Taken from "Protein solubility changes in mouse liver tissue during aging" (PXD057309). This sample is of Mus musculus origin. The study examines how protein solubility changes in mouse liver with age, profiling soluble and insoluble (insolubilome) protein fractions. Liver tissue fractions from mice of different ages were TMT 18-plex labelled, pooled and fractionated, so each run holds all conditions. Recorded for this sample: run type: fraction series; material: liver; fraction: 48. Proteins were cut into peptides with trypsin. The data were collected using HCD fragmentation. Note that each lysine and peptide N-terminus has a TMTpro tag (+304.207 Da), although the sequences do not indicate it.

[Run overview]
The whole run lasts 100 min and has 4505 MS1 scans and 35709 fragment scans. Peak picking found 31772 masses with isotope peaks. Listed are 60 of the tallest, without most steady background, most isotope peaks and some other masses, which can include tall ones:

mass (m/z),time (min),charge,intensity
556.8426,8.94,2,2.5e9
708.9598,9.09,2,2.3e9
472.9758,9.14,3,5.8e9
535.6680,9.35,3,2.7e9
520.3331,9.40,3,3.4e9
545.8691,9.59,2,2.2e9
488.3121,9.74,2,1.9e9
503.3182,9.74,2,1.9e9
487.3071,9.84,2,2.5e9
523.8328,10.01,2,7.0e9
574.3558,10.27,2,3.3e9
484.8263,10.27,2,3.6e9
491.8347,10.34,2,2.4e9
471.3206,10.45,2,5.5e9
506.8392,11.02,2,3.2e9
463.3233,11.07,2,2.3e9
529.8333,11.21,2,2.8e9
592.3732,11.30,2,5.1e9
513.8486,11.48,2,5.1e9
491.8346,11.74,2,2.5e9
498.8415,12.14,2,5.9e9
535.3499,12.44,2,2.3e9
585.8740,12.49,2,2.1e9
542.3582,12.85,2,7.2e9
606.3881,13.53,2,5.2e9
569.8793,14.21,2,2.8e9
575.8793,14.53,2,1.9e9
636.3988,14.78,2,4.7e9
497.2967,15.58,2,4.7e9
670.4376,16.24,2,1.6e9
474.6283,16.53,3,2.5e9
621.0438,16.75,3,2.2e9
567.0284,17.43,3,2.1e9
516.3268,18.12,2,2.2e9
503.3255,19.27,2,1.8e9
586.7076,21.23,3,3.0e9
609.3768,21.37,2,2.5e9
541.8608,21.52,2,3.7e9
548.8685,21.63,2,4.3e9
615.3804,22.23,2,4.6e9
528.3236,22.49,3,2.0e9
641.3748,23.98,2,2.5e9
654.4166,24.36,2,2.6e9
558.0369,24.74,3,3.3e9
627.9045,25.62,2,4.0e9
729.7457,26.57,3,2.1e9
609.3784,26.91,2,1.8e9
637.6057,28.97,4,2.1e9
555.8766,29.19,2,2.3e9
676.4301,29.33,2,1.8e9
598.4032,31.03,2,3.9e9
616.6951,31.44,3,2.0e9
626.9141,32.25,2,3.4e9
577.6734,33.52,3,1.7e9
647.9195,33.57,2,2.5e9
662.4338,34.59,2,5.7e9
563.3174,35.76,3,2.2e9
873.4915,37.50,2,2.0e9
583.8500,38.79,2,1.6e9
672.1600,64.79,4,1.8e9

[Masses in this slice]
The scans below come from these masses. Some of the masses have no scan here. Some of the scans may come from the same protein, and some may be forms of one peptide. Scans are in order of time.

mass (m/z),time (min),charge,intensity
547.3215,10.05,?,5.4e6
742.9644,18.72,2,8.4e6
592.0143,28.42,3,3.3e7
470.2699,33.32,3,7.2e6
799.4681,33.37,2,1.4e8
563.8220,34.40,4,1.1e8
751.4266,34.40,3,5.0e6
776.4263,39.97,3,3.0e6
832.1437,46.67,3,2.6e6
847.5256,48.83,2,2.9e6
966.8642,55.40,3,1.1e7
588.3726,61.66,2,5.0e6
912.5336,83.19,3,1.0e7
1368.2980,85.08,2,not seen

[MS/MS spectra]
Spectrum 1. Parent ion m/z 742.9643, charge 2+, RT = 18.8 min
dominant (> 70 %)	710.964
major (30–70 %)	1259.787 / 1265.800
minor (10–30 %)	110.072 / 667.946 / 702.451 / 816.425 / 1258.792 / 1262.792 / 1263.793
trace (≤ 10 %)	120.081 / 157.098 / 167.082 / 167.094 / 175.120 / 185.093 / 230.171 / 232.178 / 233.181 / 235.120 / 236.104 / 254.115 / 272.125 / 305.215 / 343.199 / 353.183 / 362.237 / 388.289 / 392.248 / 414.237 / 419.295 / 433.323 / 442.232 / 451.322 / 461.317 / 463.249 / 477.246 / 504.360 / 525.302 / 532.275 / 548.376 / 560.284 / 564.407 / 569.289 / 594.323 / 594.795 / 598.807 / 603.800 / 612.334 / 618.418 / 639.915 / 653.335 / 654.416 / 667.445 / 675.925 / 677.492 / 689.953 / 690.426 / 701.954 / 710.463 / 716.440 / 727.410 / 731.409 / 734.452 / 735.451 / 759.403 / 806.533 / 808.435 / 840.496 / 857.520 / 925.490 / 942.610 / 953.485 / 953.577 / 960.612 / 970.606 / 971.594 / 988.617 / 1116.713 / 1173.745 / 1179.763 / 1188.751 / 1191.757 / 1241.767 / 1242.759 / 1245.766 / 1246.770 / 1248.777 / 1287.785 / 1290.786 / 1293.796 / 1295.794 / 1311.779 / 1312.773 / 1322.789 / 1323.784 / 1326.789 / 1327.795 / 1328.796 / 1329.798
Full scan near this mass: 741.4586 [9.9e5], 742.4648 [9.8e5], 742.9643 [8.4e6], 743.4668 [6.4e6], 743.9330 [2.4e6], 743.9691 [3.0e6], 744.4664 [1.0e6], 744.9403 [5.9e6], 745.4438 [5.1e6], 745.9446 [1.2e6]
Candidate: RAM[Oxidation]ELLK (45%) / RAM[Oxidation]EILK (45%)
The I/L forms fit the peaks equally well.
Source protein: Ubiquitin-conjugating enzyme E2 variant 3 (Uevld, Q3U1V6) (or a close relative)
Annotated peaks for the first candidate: 305.22 is whole tag, 433.32 is a1, 451.32 is y1, 461.32 is b1, 504.36 is a2, 564.41 is y2, 677.49 is y3, 710.96 is precursor-64^2, 734.45 is precursor-17^2, 806.53 is y4, 808.44 is b4, 857.52 is b5-64, 953.58 is y5, 960.61 is y6-64, 970.61 is b6-64

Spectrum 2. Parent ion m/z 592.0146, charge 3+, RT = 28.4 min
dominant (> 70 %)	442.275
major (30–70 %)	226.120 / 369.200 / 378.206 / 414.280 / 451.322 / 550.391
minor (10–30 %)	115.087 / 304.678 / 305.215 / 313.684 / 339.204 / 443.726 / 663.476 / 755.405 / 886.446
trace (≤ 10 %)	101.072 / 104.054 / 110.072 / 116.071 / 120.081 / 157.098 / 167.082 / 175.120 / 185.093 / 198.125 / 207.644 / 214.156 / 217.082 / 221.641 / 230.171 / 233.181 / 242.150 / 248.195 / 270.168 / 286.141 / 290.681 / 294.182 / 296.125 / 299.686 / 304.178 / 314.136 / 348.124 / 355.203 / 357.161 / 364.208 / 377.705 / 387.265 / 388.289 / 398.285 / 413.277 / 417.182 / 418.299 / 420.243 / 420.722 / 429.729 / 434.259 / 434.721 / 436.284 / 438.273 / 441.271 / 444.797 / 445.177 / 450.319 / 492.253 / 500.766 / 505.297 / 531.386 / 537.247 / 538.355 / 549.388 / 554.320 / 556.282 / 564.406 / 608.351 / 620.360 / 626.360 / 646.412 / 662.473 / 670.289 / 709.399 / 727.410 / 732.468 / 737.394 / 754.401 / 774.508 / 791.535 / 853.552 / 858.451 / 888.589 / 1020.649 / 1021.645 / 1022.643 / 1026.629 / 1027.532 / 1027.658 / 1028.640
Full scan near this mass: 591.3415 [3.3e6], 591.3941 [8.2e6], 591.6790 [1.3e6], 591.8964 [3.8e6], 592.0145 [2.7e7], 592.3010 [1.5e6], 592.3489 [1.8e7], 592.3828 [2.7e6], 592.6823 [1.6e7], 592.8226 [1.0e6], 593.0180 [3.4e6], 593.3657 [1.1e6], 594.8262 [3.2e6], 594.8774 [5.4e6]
Candidate: HPSEMPQLVK (99%)
Source protein: Elongation factor-like GTPase 1 (Efl1, Q8C0D5)
Annotated peaks: 101.07 is imm(Q), 104.05 is imm(M), 110.07 is imm(H), 157.10 is int PS-28, 167.08 is int PS-18, 185.09 is int PS, 198.13 is int PQ-28, 214.16 is int QL-28, 217.08 is int SE, 221.64 is b1^2, 226.12 is int PQ, 242.15 is int QL, 270.17 is b2^2, 296.13 is int PSE-18, 304.68 is b3-18^2, 305.22 is whole tag, 313.68 is b3^2, 314.14 is int PSE, 339.20 is int PQL, 348.12 is int SEM, 357.16 is int MPQ, 369.20 is b4-18^2, 378.21 is b4^2, 414.28 is a1, 434.72 is b5-18^2, 436.28 is y5-17^2, 438.27 is int PQLV, 442.28 is b1, 443.73 is b5^2, 444.80 is y5^2, 445.18 is int PSEM, 451.32 is y1, 492.25 is b6^2, 550.39 is y2, 556.28 is b7^2, 608.35 is b3-18, 626.36 is b3, 663.48 is y3, 670.29 is int PSEMPQ, 727.41 is a4, 737.39 is b4-18, 755.41 is b4, 774.51 is y4-17, 791.54 is y4, 858.45 is a5, 886.45 is b5, 888.59 is y5

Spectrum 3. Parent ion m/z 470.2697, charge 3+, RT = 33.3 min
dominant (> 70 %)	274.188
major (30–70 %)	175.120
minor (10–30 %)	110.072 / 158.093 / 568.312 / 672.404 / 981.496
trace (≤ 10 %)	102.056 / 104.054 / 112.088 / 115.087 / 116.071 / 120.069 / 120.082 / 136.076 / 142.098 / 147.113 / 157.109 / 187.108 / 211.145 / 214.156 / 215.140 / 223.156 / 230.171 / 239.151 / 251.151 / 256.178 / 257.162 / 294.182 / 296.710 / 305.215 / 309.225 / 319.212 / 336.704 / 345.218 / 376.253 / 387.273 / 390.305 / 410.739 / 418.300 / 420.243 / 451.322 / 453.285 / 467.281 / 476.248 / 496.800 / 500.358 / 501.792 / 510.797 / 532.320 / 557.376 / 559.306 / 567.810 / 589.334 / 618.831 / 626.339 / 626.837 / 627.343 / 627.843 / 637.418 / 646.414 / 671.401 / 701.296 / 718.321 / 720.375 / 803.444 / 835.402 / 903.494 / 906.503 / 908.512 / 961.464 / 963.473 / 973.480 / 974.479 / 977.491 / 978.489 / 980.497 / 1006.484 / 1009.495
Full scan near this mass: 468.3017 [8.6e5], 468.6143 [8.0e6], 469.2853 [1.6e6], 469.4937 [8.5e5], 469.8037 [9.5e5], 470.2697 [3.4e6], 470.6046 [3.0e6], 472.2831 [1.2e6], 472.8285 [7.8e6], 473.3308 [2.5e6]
Candidate: LRDMLSDVR (99%)
Source protein: Epidermal growth factor receptor substrate 15-like 1 (Eps15l1, Q60902)
Annotated peaks: 104.05 is imm(M), 112.09 is imm(R-17), 157.11 is y1-18, 158.09 is y1-17, 175.12 is y1, 256.18 is y2-18, 257.16 is y2-17, 274.19 is y2, 305.22 is whole tag, 336.70 is b3-17^2, 345.22 is b3^2, 390.31 is a1, 410.74 is b4^2, 418.30 is b1, 467.28 is b5^2, 476.25 is y4, 501.79 is b6-18^2, 510.80 is b6^2, 557.38 is b2-17, 559.31 is b7-18^2, 568.31 is b7^2, 589.33 is y5, 672.40 is b3-17, 720.38 is y6, 803.44 is b4-17, 835.40 is y7, 974.48 is y8-17

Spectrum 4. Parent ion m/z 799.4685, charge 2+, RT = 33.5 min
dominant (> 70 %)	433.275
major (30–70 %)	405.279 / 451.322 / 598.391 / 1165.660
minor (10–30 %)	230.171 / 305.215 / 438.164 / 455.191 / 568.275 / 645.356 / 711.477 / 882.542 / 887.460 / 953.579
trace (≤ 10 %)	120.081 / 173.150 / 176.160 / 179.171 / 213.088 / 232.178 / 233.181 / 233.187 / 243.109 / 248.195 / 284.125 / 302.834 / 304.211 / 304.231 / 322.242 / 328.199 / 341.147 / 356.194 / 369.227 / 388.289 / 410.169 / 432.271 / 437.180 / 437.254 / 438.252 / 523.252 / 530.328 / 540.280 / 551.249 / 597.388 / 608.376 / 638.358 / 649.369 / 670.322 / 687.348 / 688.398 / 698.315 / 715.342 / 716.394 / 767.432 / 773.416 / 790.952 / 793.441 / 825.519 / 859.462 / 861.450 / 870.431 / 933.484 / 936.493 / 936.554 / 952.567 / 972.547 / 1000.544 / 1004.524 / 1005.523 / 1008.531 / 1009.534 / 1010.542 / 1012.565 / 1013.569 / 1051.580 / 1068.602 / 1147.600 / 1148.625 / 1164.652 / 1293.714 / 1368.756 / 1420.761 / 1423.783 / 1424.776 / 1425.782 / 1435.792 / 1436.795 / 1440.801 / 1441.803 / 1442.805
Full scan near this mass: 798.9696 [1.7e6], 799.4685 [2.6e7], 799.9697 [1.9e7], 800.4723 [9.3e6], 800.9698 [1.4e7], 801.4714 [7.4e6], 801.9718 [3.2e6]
Candidate: QPDAGNIFK (99%)
Source protein: Regucalcin (Rgn, Q64374)
Annotated peaks: 120.08 is imm(F), 213.09 is int PD, 243.11 is int AGN, 284.13 is int PDA, 305.22 is whole tag, 341.15 is int PDAG, 356.19 is int AGNI, 405.28 is a1, 433.28 is b1, 451.32 is y1, 455.19 is int PDAGN, 530.33 is b2, 568.28 is int PDAGNI, 598.39 is y2, 645.36 is b3, 688.40 is a4, 711.48 is y3, 716.39 is b4, 773.42 is b5, 790.95 is precursor-17^2, 825.52 is y4, 859.46 is a6, 870.43 is b6-17, 882.54 is y5, 887.46 is b6, 936.55 is y6-17, 953.58 is y6, 972.55 is a7, 1000.54 is b7, 1051.58 is y7-17, 1068.60 is y7, 1148.63 is y8-17, 1165.66 is y8

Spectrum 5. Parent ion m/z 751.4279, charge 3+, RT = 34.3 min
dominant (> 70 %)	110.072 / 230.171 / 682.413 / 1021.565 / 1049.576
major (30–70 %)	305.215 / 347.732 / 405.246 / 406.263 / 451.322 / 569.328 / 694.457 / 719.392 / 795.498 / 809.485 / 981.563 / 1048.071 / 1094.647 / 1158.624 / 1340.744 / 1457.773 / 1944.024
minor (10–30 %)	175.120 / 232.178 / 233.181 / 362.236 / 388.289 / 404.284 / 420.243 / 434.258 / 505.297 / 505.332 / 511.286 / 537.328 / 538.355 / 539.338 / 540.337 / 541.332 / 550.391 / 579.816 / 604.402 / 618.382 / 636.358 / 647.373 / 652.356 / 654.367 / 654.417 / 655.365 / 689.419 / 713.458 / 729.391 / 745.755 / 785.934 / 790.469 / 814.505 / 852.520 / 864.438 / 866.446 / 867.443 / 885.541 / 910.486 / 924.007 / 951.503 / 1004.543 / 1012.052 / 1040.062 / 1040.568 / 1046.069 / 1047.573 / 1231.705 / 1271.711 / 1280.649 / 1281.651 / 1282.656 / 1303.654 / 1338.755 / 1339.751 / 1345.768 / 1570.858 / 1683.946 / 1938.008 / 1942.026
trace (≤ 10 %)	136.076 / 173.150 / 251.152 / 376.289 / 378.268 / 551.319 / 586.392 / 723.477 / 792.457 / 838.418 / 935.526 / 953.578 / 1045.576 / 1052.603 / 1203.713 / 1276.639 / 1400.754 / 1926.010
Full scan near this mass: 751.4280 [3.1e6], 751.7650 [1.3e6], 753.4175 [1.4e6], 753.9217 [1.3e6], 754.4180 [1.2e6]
Candidate: TYIIGELHPDDRSK (99%)
Source protein: Cytochrome b5 (Cyb5a, P56395)
Annotated peaks: 110.07 is imm(H), 136.08 is imm(Y), 251.15 is int LH, 305.22 is whole tag, 347.73 is y3^2, 378.27 is a1, 405.25 is y4^2, 406.26 is b1, 451.32 is y1, 511.29 is y6^2, 538.36 is y2, 541.33 is a2, 551.32 is b2-18, 569.33 is b2, 579.82 is y7^2, 636.36 is y8^2, 654.42 is a3, 682.41 is b3, 694.46 is y3, 729.39 is y10^2, 745.76 is precursor-17^3, 785.93 is y11^2, 792.46 is y4-17, 795.50 is b4, 809.49 is y4, 852.52 is b5, 924.01 is y13^2, 981.56 is b6, 1004.54 is y6-17, 1021.57 is y6, 1094.65 is b7, 1158.62 is y7, 1203.71 is a8, 1231.71 is b8, 1271.71 is y8, 1400.75 is y9, 1457.77 is y10, 1570.86 is y11, 1683.95 is y12
Probable second peptide in the scan: EAIATYVK, charge 2, m/z 751.96; its peaks: 505.30 is b2, 550.39 is y2, 618.38 is b3, 689.42 is b4, 713.46 is y3, 790.47 is b5, 814.51 is y4, 885.54 is y5, 1052.60 is b7

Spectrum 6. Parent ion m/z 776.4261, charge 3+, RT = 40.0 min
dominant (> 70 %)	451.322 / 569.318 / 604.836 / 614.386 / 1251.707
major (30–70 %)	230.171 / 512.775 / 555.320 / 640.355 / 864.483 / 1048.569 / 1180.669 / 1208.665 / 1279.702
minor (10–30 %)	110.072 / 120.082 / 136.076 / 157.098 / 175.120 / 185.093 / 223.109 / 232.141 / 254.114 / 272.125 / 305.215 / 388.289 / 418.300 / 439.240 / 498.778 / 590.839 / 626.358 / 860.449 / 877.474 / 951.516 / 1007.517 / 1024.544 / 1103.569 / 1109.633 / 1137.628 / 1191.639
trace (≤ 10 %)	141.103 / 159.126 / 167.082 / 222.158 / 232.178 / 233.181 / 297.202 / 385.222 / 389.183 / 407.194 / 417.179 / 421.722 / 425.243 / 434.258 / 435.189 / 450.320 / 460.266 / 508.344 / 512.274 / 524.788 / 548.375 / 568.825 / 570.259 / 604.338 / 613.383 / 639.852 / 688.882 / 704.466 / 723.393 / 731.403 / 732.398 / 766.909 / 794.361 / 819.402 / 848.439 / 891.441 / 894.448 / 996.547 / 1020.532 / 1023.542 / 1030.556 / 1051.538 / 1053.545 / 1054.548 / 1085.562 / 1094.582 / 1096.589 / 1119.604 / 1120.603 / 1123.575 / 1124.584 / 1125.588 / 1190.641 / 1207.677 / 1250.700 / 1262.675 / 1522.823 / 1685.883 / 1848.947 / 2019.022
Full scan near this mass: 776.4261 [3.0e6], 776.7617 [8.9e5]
Candidate: ERGTEFLAAPSSYYK (99%)
Source protein: 4-hydroxyphenylpyruvate dioxygenase (Hpd, P49429)
Annotated peaks: 120.08 is imm(F), 136.08 is imm(Y), 157.10 is int PS-28, 167.08 is int PS-18, 185.09 is int PS, 254.11 is int PSS-18, 272.13 is int PSS, 305.22 is whole tag, 434.26 is b1, 435.19 is int GTEF, 439.24 is b5^2, 451.32 is y1, 512.78 is b6^2, 524.79 is y6^2, 569.32 is b7^2, 604.84 is b8^2, 614.39 is y2, 640.36 is b9^2, 688.88 is b10^2, 723.39 is b11-18^2, 731.40 is b4-17, 732.40 is b11^2, 766.91 is b12-18^2, 848.44 is b13-18^2, 860.45 is b5-17, 864.48 is y4, 877.47 is b5, 951.52 is y5, 996.55 is a6, 1007.52 is b6-17, 1024.54 is b6, 1030.56 is y6-18, 1048.57 is y6, 1109.63 is a7, 1119.60 is y7, 1120.60 is b7-17, 1137.63 is b7, 1180.67 is a8, 1190.64 is y8, 1191.64 is b8-17, 1208.67 is b8, 1251.71 is a9, 1262.68 is b9-17, 1279.70 is b9

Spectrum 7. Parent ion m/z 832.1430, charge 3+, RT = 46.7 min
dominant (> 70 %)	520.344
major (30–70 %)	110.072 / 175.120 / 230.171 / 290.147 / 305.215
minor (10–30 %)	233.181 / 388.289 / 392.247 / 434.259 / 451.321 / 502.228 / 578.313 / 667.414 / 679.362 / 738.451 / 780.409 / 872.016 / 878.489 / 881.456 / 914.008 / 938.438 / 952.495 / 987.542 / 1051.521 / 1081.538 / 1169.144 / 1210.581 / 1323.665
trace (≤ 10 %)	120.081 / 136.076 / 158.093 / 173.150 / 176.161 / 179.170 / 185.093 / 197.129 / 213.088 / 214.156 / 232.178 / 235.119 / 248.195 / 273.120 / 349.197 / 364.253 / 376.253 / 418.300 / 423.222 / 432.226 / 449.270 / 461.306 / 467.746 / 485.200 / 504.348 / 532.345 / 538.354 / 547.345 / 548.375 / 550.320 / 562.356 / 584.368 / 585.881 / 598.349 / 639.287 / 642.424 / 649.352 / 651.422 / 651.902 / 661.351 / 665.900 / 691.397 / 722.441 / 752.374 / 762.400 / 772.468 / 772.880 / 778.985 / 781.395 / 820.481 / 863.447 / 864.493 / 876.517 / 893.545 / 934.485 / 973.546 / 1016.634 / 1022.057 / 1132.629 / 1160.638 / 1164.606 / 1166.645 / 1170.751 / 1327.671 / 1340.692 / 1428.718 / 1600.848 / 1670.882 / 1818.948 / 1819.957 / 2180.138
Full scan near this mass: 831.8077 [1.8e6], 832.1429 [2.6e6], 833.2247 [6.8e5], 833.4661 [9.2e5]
Candidate: ELSKTYIIGELHPDDR (90%)
Source protein: Cytochrome b5 (Cyb5a, P56395)
Annotated peaks: 110.07 is imm(H), 136.08 is imm(Y), 158.09 is y1-17, 175.12 is y1, 273.12 is y2-17, 290.15 is y2, 305.22 is whole tag, 434.26 is b1, 485.20 is y4-17, 502.23 is y4, 547.35 is b2, 584.37 is b5^2, 639.29 is y5, 665.90 is b6^2, 722.44 is b7^2, 752.37 is y6, 778.99 is b8^2, 872.02 is b10^2, 938.44 is y8, 1051.52 is y9, 1160.64 is b15^2, 1164.61 is y10, 1327.67 is y11, 1428.72 is y12

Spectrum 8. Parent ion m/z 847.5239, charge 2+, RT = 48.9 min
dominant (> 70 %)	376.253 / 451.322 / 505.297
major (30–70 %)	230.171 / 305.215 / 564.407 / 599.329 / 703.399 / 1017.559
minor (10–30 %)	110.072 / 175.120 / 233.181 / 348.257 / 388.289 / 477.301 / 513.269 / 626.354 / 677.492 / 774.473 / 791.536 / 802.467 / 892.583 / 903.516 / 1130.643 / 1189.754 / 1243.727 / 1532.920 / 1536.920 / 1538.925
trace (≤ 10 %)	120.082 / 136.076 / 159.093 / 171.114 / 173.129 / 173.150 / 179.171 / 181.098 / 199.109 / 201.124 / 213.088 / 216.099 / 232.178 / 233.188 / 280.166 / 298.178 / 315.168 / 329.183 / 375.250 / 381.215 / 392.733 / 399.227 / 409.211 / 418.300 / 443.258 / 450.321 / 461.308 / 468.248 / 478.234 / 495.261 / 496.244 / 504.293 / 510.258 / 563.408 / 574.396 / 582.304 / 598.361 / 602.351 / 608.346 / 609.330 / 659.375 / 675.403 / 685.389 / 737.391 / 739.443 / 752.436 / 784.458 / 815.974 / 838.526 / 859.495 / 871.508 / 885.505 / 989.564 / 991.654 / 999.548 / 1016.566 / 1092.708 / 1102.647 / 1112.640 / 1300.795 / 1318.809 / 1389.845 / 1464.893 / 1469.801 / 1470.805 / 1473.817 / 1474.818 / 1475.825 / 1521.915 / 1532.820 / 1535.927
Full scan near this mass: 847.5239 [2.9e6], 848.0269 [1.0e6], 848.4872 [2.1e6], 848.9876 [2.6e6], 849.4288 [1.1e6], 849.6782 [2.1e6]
Candidate: AEPTVTNILK (99%)
Source protein: Mediator of RNA polymerase II transcription subunit 24 (Med24, Q99K74)
Annotated peaks: 171.11 is int PT-28, 173.13 is int TV-28, 181.10 is int PT-18, 199.11 is int PT, 201.12 is int TV, 216.10 is int TN, 280.17 is int PTV-18, 298.18 is int PTV, 305.22 is whole tag, 315.17 is int VTN, 329.18 is int TNI, 348.26 is a1, 376.25 is b1, 399.23 is int PTVT, 451.32 is y1, 477.30 is a2, 505.30 is b2, 513.27 is int PTVTN, 564.41 is y2, 602.35 is b3, 626.35 is int PTVTNI, 675.40 is a4, 677.49 is y3, 685.39 is b4-18, 703.40 is b4, 774.47 is a5, 784.46 is b5-18, 791.54 is y4, 802.47 is b5, 838.53 is precursor-18^2, 885.51 is b6-18, 892.58 is y5, 903.52 is b6, 989.56 is a7, 991.65 is y6, 999.55 is b7-18, 1017.56 is b7, 1092.71 is y7, 1102.65 is a8, 1112.64 is b8-18, 1130.64 is b8, 1189.75 is y8, 1243.73 is b9, 1300.80 is y9-18, 1318.81 is y9

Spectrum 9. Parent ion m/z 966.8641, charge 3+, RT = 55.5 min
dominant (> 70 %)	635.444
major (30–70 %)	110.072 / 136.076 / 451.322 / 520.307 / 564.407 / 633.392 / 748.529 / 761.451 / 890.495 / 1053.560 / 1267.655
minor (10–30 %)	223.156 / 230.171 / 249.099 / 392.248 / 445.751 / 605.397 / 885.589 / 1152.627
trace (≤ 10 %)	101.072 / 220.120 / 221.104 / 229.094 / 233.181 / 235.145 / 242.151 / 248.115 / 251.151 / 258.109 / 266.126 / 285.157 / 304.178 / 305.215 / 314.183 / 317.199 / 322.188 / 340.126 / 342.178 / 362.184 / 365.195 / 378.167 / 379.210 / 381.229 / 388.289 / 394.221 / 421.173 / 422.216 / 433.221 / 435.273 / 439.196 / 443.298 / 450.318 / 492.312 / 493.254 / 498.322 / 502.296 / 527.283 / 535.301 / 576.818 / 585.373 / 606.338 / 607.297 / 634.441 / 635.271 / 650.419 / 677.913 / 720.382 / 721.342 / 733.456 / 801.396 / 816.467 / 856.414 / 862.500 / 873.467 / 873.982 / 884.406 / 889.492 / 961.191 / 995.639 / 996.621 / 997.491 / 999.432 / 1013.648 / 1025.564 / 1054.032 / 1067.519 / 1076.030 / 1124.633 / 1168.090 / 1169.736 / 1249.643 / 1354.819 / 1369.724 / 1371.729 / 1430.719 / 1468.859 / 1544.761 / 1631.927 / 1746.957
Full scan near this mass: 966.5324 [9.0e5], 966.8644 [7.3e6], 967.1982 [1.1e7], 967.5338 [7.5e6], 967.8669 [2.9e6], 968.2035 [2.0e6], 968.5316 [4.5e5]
Candidate: SQIQEYVDYNGGAGVQHIALK (99%)
Source protein: 4-hydroxyphenylpyruvate dioxygenase (Hpd, P49429)
Annotated peaks: 101.07 is imm(Q), 110.07 is imm(H), 136.08 is imm(Y), 223.16 is int HI-28, 229.09 is int NGG, 242.15 is int QI, 251.15 is int HI, 258.11 is int QE, 266.13 is int QH, 285.16 is int GVQ, 305.22 is whole tag, 322.19 is int HIA, 365.20 is int VQH, 378.17 is int YVD, 379.21 is int QHI, 392.25 is b1, 421.17 is int QEY, 422.22 is int GVQH, 435.27 is int HIAL, 443.30 is y5^2, 451.32 is y1, 492.31 is a2, 502.30 is b2-18, 520.31 is b2, 564.41 is y2, 585.37 is y8^2, 605.40 is a3, 633.39 is b3, 635.44 is y3, 677.91 is y11^2, 733.46 is a4, 748.53 is y4, 761.45 is b4, 816.47 is y13^2, 862.50 is a5, 873.47 is b5-17, 873.98 is y14^2, 885.59 is y5, 890.50 is b5, 961.19 is precursor-17^3, 996.62 is y6-17, 1013.65 is y6, 1025.56 is a6, 1053.56 is b6, 1067.52 is b17-17^2, 1076.03 is b17^2, 1124.63 is a7, 1152.63 is b7, 1168.09 is b19^2, 1169.74 is y8, 1249.64 is b8-18, 1267.66 is b8, 1354.82 is y11, 1430.72 is b9, 1468.86 is y12, 1544.76 is b10, 1631.93 is y13, 1746.96 is y14

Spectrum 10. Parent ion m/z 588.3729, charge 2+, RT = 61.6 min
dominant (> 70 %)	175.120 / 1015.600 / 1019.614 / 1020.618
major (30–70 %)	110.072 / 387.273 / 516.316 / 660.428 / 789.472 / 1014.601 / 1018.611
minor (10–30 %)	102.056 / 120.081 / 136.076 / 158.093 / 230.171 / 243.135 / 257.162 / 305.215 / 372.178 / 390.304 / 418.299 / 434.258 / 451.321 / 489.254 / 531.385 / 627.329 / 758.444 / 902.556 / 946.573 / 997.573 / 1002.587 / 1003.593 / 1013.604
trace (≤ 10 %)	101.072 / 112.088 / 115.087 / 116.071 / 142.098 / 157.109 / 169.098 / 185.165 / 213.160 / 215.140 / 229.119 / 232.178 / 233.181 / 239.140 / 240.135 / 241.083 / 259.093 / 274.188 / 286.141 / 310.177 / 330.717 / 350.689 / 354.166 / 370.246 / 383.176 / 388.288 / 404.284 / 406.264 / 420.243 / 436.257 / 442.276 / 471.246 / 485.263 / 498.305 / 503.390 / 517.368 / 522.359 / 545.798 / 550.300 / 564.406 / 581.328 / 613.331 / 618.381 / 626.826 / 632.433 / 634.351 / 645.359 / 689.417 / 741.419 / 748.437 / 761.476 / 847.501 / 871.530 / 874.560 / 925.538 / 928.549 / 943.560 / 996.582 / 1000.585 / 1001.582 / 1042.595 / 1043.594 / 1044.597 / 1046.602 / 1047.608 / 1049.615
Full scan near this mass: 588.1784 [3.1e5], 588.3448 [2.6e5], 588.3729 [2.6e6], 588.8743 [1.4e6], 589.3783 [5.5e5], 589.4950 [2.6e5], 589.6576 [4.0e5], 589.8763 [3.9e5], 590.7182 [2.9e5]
Candidate: LLEELVR (99%)
Source protein: Mitogen-activated protein kinase kinase kinase 5 (Map3k5, O35099)
Annotated peaks: 102.06 is imm(E), 112.09 is imm(R-17), 157.11 is y1-18, 158.09 is y1-17, 175.12 is y1, 257.16 is y2-17, 274.19 is y2, 305.22 is whole tag, 354.17 is int LEE-18, 370.25 is y3-17, 372.18 is int LEE, 387.27 is y3, 390.30 is a1, 418.30 is b1, 471.25 is int EELV, 485.26 is int LEEL, 498.31 is y4-18, 503.39 is a2, 516.32 is y4, 531.39 is b2, 632.43 is a3, 645.36 is y5, 660.43 is b3, 741.42 is y6-17, 758.44 is y6, 761.48 is a4, 789.47 is b4, 874.56 is a5, 902.56 is b5

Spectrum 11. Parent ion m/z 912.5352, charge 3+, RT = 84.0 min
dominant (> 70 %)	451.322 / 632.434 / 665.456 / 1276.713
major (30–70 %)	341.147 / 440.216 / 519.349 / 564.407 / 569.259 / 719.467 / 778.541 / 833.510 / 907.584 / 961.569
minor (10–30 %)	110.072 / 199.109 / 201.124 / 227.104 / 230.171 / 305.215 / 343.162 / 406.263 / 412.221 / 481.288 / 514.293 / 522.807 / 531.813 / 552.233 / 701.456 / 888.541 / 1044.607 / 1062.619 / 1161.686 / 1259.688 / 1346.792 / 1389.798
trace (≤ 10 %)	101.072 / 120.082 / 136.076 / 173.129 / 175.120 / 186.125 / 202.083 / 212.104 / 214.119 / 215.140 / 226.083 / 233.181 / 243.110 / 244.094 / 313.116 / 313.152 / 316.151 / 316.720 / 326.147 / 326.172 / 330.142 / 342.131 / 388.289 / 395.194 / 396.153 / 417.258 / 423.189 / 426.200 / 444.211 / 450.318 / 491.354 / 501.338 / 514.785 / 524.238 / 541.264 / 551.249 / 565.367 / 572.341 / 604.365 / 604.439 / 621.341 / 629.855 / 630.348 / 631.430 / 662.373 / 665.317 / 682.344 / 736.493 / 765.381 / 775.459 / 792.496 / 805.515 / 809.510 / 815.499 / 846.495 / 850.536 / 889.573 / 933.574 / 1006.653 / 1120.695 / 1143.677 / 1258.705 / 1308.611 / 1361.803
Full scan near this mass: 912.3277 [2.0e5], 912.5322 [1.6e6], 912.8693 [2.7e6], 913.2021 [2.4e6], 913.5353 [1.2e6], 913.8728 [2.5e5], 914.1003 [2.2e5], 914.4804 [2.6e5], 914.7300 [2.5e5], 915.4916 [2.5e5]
Candidate: TILSNQTVDIPENVEITLK (99%)
Source protein: Large ribosomal subunit protein uL6 (Rpl9, P51410)
Annotated peaks: 101.07 is imm(Q), 173.13 is int LS-28, 186.13 is int NV-28, 199.11 is int PE-28, 201.12 is int LS, 202.08 is int SN, 214.12 is int NV, 215.14 is int IT, 226.08 is int EN-18, 227.10 is int PE, 243.11 is int NQ, 244.09 is int EN, 305.22 is whole tag, 316.15 is int TVD, 326.17 is int DIP, 330.14 is int SNQ, 341.15 is int PEN, 343.16 is int ENV, 406.26 is b1, 440.22 is int PENV, 444.21 is int QTVD, 451.32 is y1, 491.35 is a2, 501.34 is b2-18, 519.35 is b2, 564.41 is y2, 569.26 is int PENVE, 604.44 is a3, 632.43 is b3, 665.46 is y3, 682.34 is int PENVEI, 701.46 is b4-18, 719.47 is b4, 778.54 is y4, 805.52 is a5, 815.50 is b5-18, 833.51 is b5, 889.57 is y5-18, 907.58 is y5, 933.57 is a6, 961.57 is b6, 1006.65 is y6, 1044.61 is b7-18, 1062.62 is b7, 1120.70 is y7, 1143.68 is b8-18, 1161.69 is b8, 1258.71 is b9-18, 1259.69 is b9-17, 1276.71 is b9, 1346.79 is y9, 1361.80 is a10, 1389.80 is b10

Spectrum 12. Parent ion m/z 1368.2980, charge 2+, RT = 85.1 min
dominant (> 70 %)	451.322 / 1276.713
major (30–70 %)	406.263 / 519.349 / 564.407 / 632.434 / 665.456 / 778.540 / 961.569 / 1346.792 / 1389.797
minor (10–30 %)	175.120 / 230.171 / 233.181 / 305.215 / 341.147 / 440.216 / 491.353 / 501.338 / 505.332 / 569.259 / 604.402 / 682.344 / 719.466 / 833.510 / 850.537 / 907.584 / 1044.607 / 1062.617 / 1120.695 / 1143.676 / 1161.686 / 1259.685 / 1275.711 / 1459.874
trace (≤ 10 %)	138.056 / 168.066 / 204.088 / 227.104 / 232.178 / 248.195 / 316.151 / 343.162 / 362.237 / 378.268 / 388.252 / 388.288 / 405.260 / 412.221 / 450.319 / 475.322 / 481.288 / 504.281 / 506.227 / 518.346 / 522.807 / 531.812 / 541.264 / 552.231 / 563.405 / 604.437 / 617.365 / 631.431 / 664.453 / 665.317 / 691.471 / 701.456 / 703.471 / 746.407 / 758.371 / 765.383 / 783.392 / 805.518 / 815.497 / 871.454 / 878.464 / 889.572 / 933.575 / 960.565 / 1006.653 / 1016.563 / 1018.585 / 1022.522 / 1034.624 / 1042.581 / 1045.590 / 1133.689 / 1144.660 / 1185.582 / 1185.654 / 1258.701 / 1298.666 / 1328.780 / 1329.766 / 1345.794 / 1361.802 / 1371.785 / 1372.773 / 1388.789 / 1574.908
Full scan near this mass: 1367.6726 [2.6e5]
Same neutral mass as scan 11, at another charge. Recurring here: scan 11's y1, y2, y3, y4, y5, y6, y7 and y9.
Candidate: TILSNQTVDIPENVEITLK (99%)
Source protein: Large ribosomal subunit protein uL6 (Rpl9, P51410)
Annotated peaks: 227.10 is int PE, 305.22 is whole tag, 316.15 is int TVD, 341.15 is int PEN, 343.16 is int ENV, 378.27 is a1, 406.26 is b1, 440.22 is int PENV, 451.32 is y1, 491.35 is a2, 501.34 is b2-18, 519.35 is b2, 564.41 is y2, 569.26 is int PENVE, 604.44 is a3, 632.43 is b3, 665.46 is y3, 682.34 is int PENVEI, 691.47 is a4, 701.46 is b4-18, 719.47 is b4, 778.54 is y4, 805.52 is a5, 815.50 is b5-18, 833.51 is b5, 889.57 is y5-18, 907.58 is y5, 933.58 is a6, 961.57 is b6, 1006.65 is y6, 1034.62 is a7, 1044.61 is b7-18, 1045.59 is b7-17, 1062.62 is b7, 1120.70 is y7, 1133.69 is a8, 1143.68 is b8-18, 1144.66 is b8-17, 1161.69 is b8, 1258.70 is b9-18, 1259.69 is b9-17, 1276.71 is b9, 1328.78 is y9-18, 1329.77 is y9-17, 1346.79 is y9, 1361.80 is a10, 1371.79 is b10-18, 1372.77 is b10-17, 1389.80 is b10, 1459.87 is y10, 1574.91 is y11

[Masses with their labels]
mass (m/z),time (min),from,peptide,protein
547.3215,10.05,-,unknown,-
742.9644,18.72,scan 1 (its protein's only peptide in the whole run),RAM[Oxidation]ELLK (I or L uncertain),Uevld (or a close relative) (rests on one peptide)
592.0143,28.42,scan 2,HPSEMPQLVK,Efl1
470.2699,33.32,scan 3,LRDMLSDVR,Eps15l1
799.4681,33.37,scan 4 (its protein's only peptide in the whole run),QPDAGNIFK,Rgn (rests on one peptide)
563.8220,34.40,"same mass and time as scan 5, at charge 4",TYIIGELHPDDRSK,Cyb5a
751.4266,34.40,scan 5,TYIIGELHPDDRSK,Cyb5a
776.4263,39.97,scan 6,ERGTEFLAAPSSYYK,Hpd
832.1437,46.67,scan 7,ELSKTYIIGELHPDDR,Cyb5a
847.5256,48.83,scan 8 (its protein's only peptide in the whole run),AEPTVTNILK,Med24 (rests on one peptide)
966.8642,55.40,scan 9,SQIQEYVDYNGGAGVQHIALK,Hpd
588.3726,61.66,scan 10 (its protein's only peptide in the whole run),LLEELVR,Map3k5 (rests on one peptide)
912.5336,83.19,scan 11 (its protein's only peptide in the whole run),TILSNQTVDIPENVEITLK,Rpl9 (rests on one peptide)
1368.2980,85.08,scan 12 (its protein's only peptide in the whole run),TILSNQTVDIPENVEITLK,Rpl9 (rests on one peptide)

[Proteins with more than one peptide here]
- Scans 5 and 7: 2 peptides of Cytochrome b5 (Cyb5a, P56395). These scans cover residues 74-91 of its 134 residues.
- Scans 6 and 9: 2 peptides of 4-hydroxyphenylpyruvate dioxygenase (Hpd, P49429). These scans cover residues 250-270 and 283-297 of its 393 residues.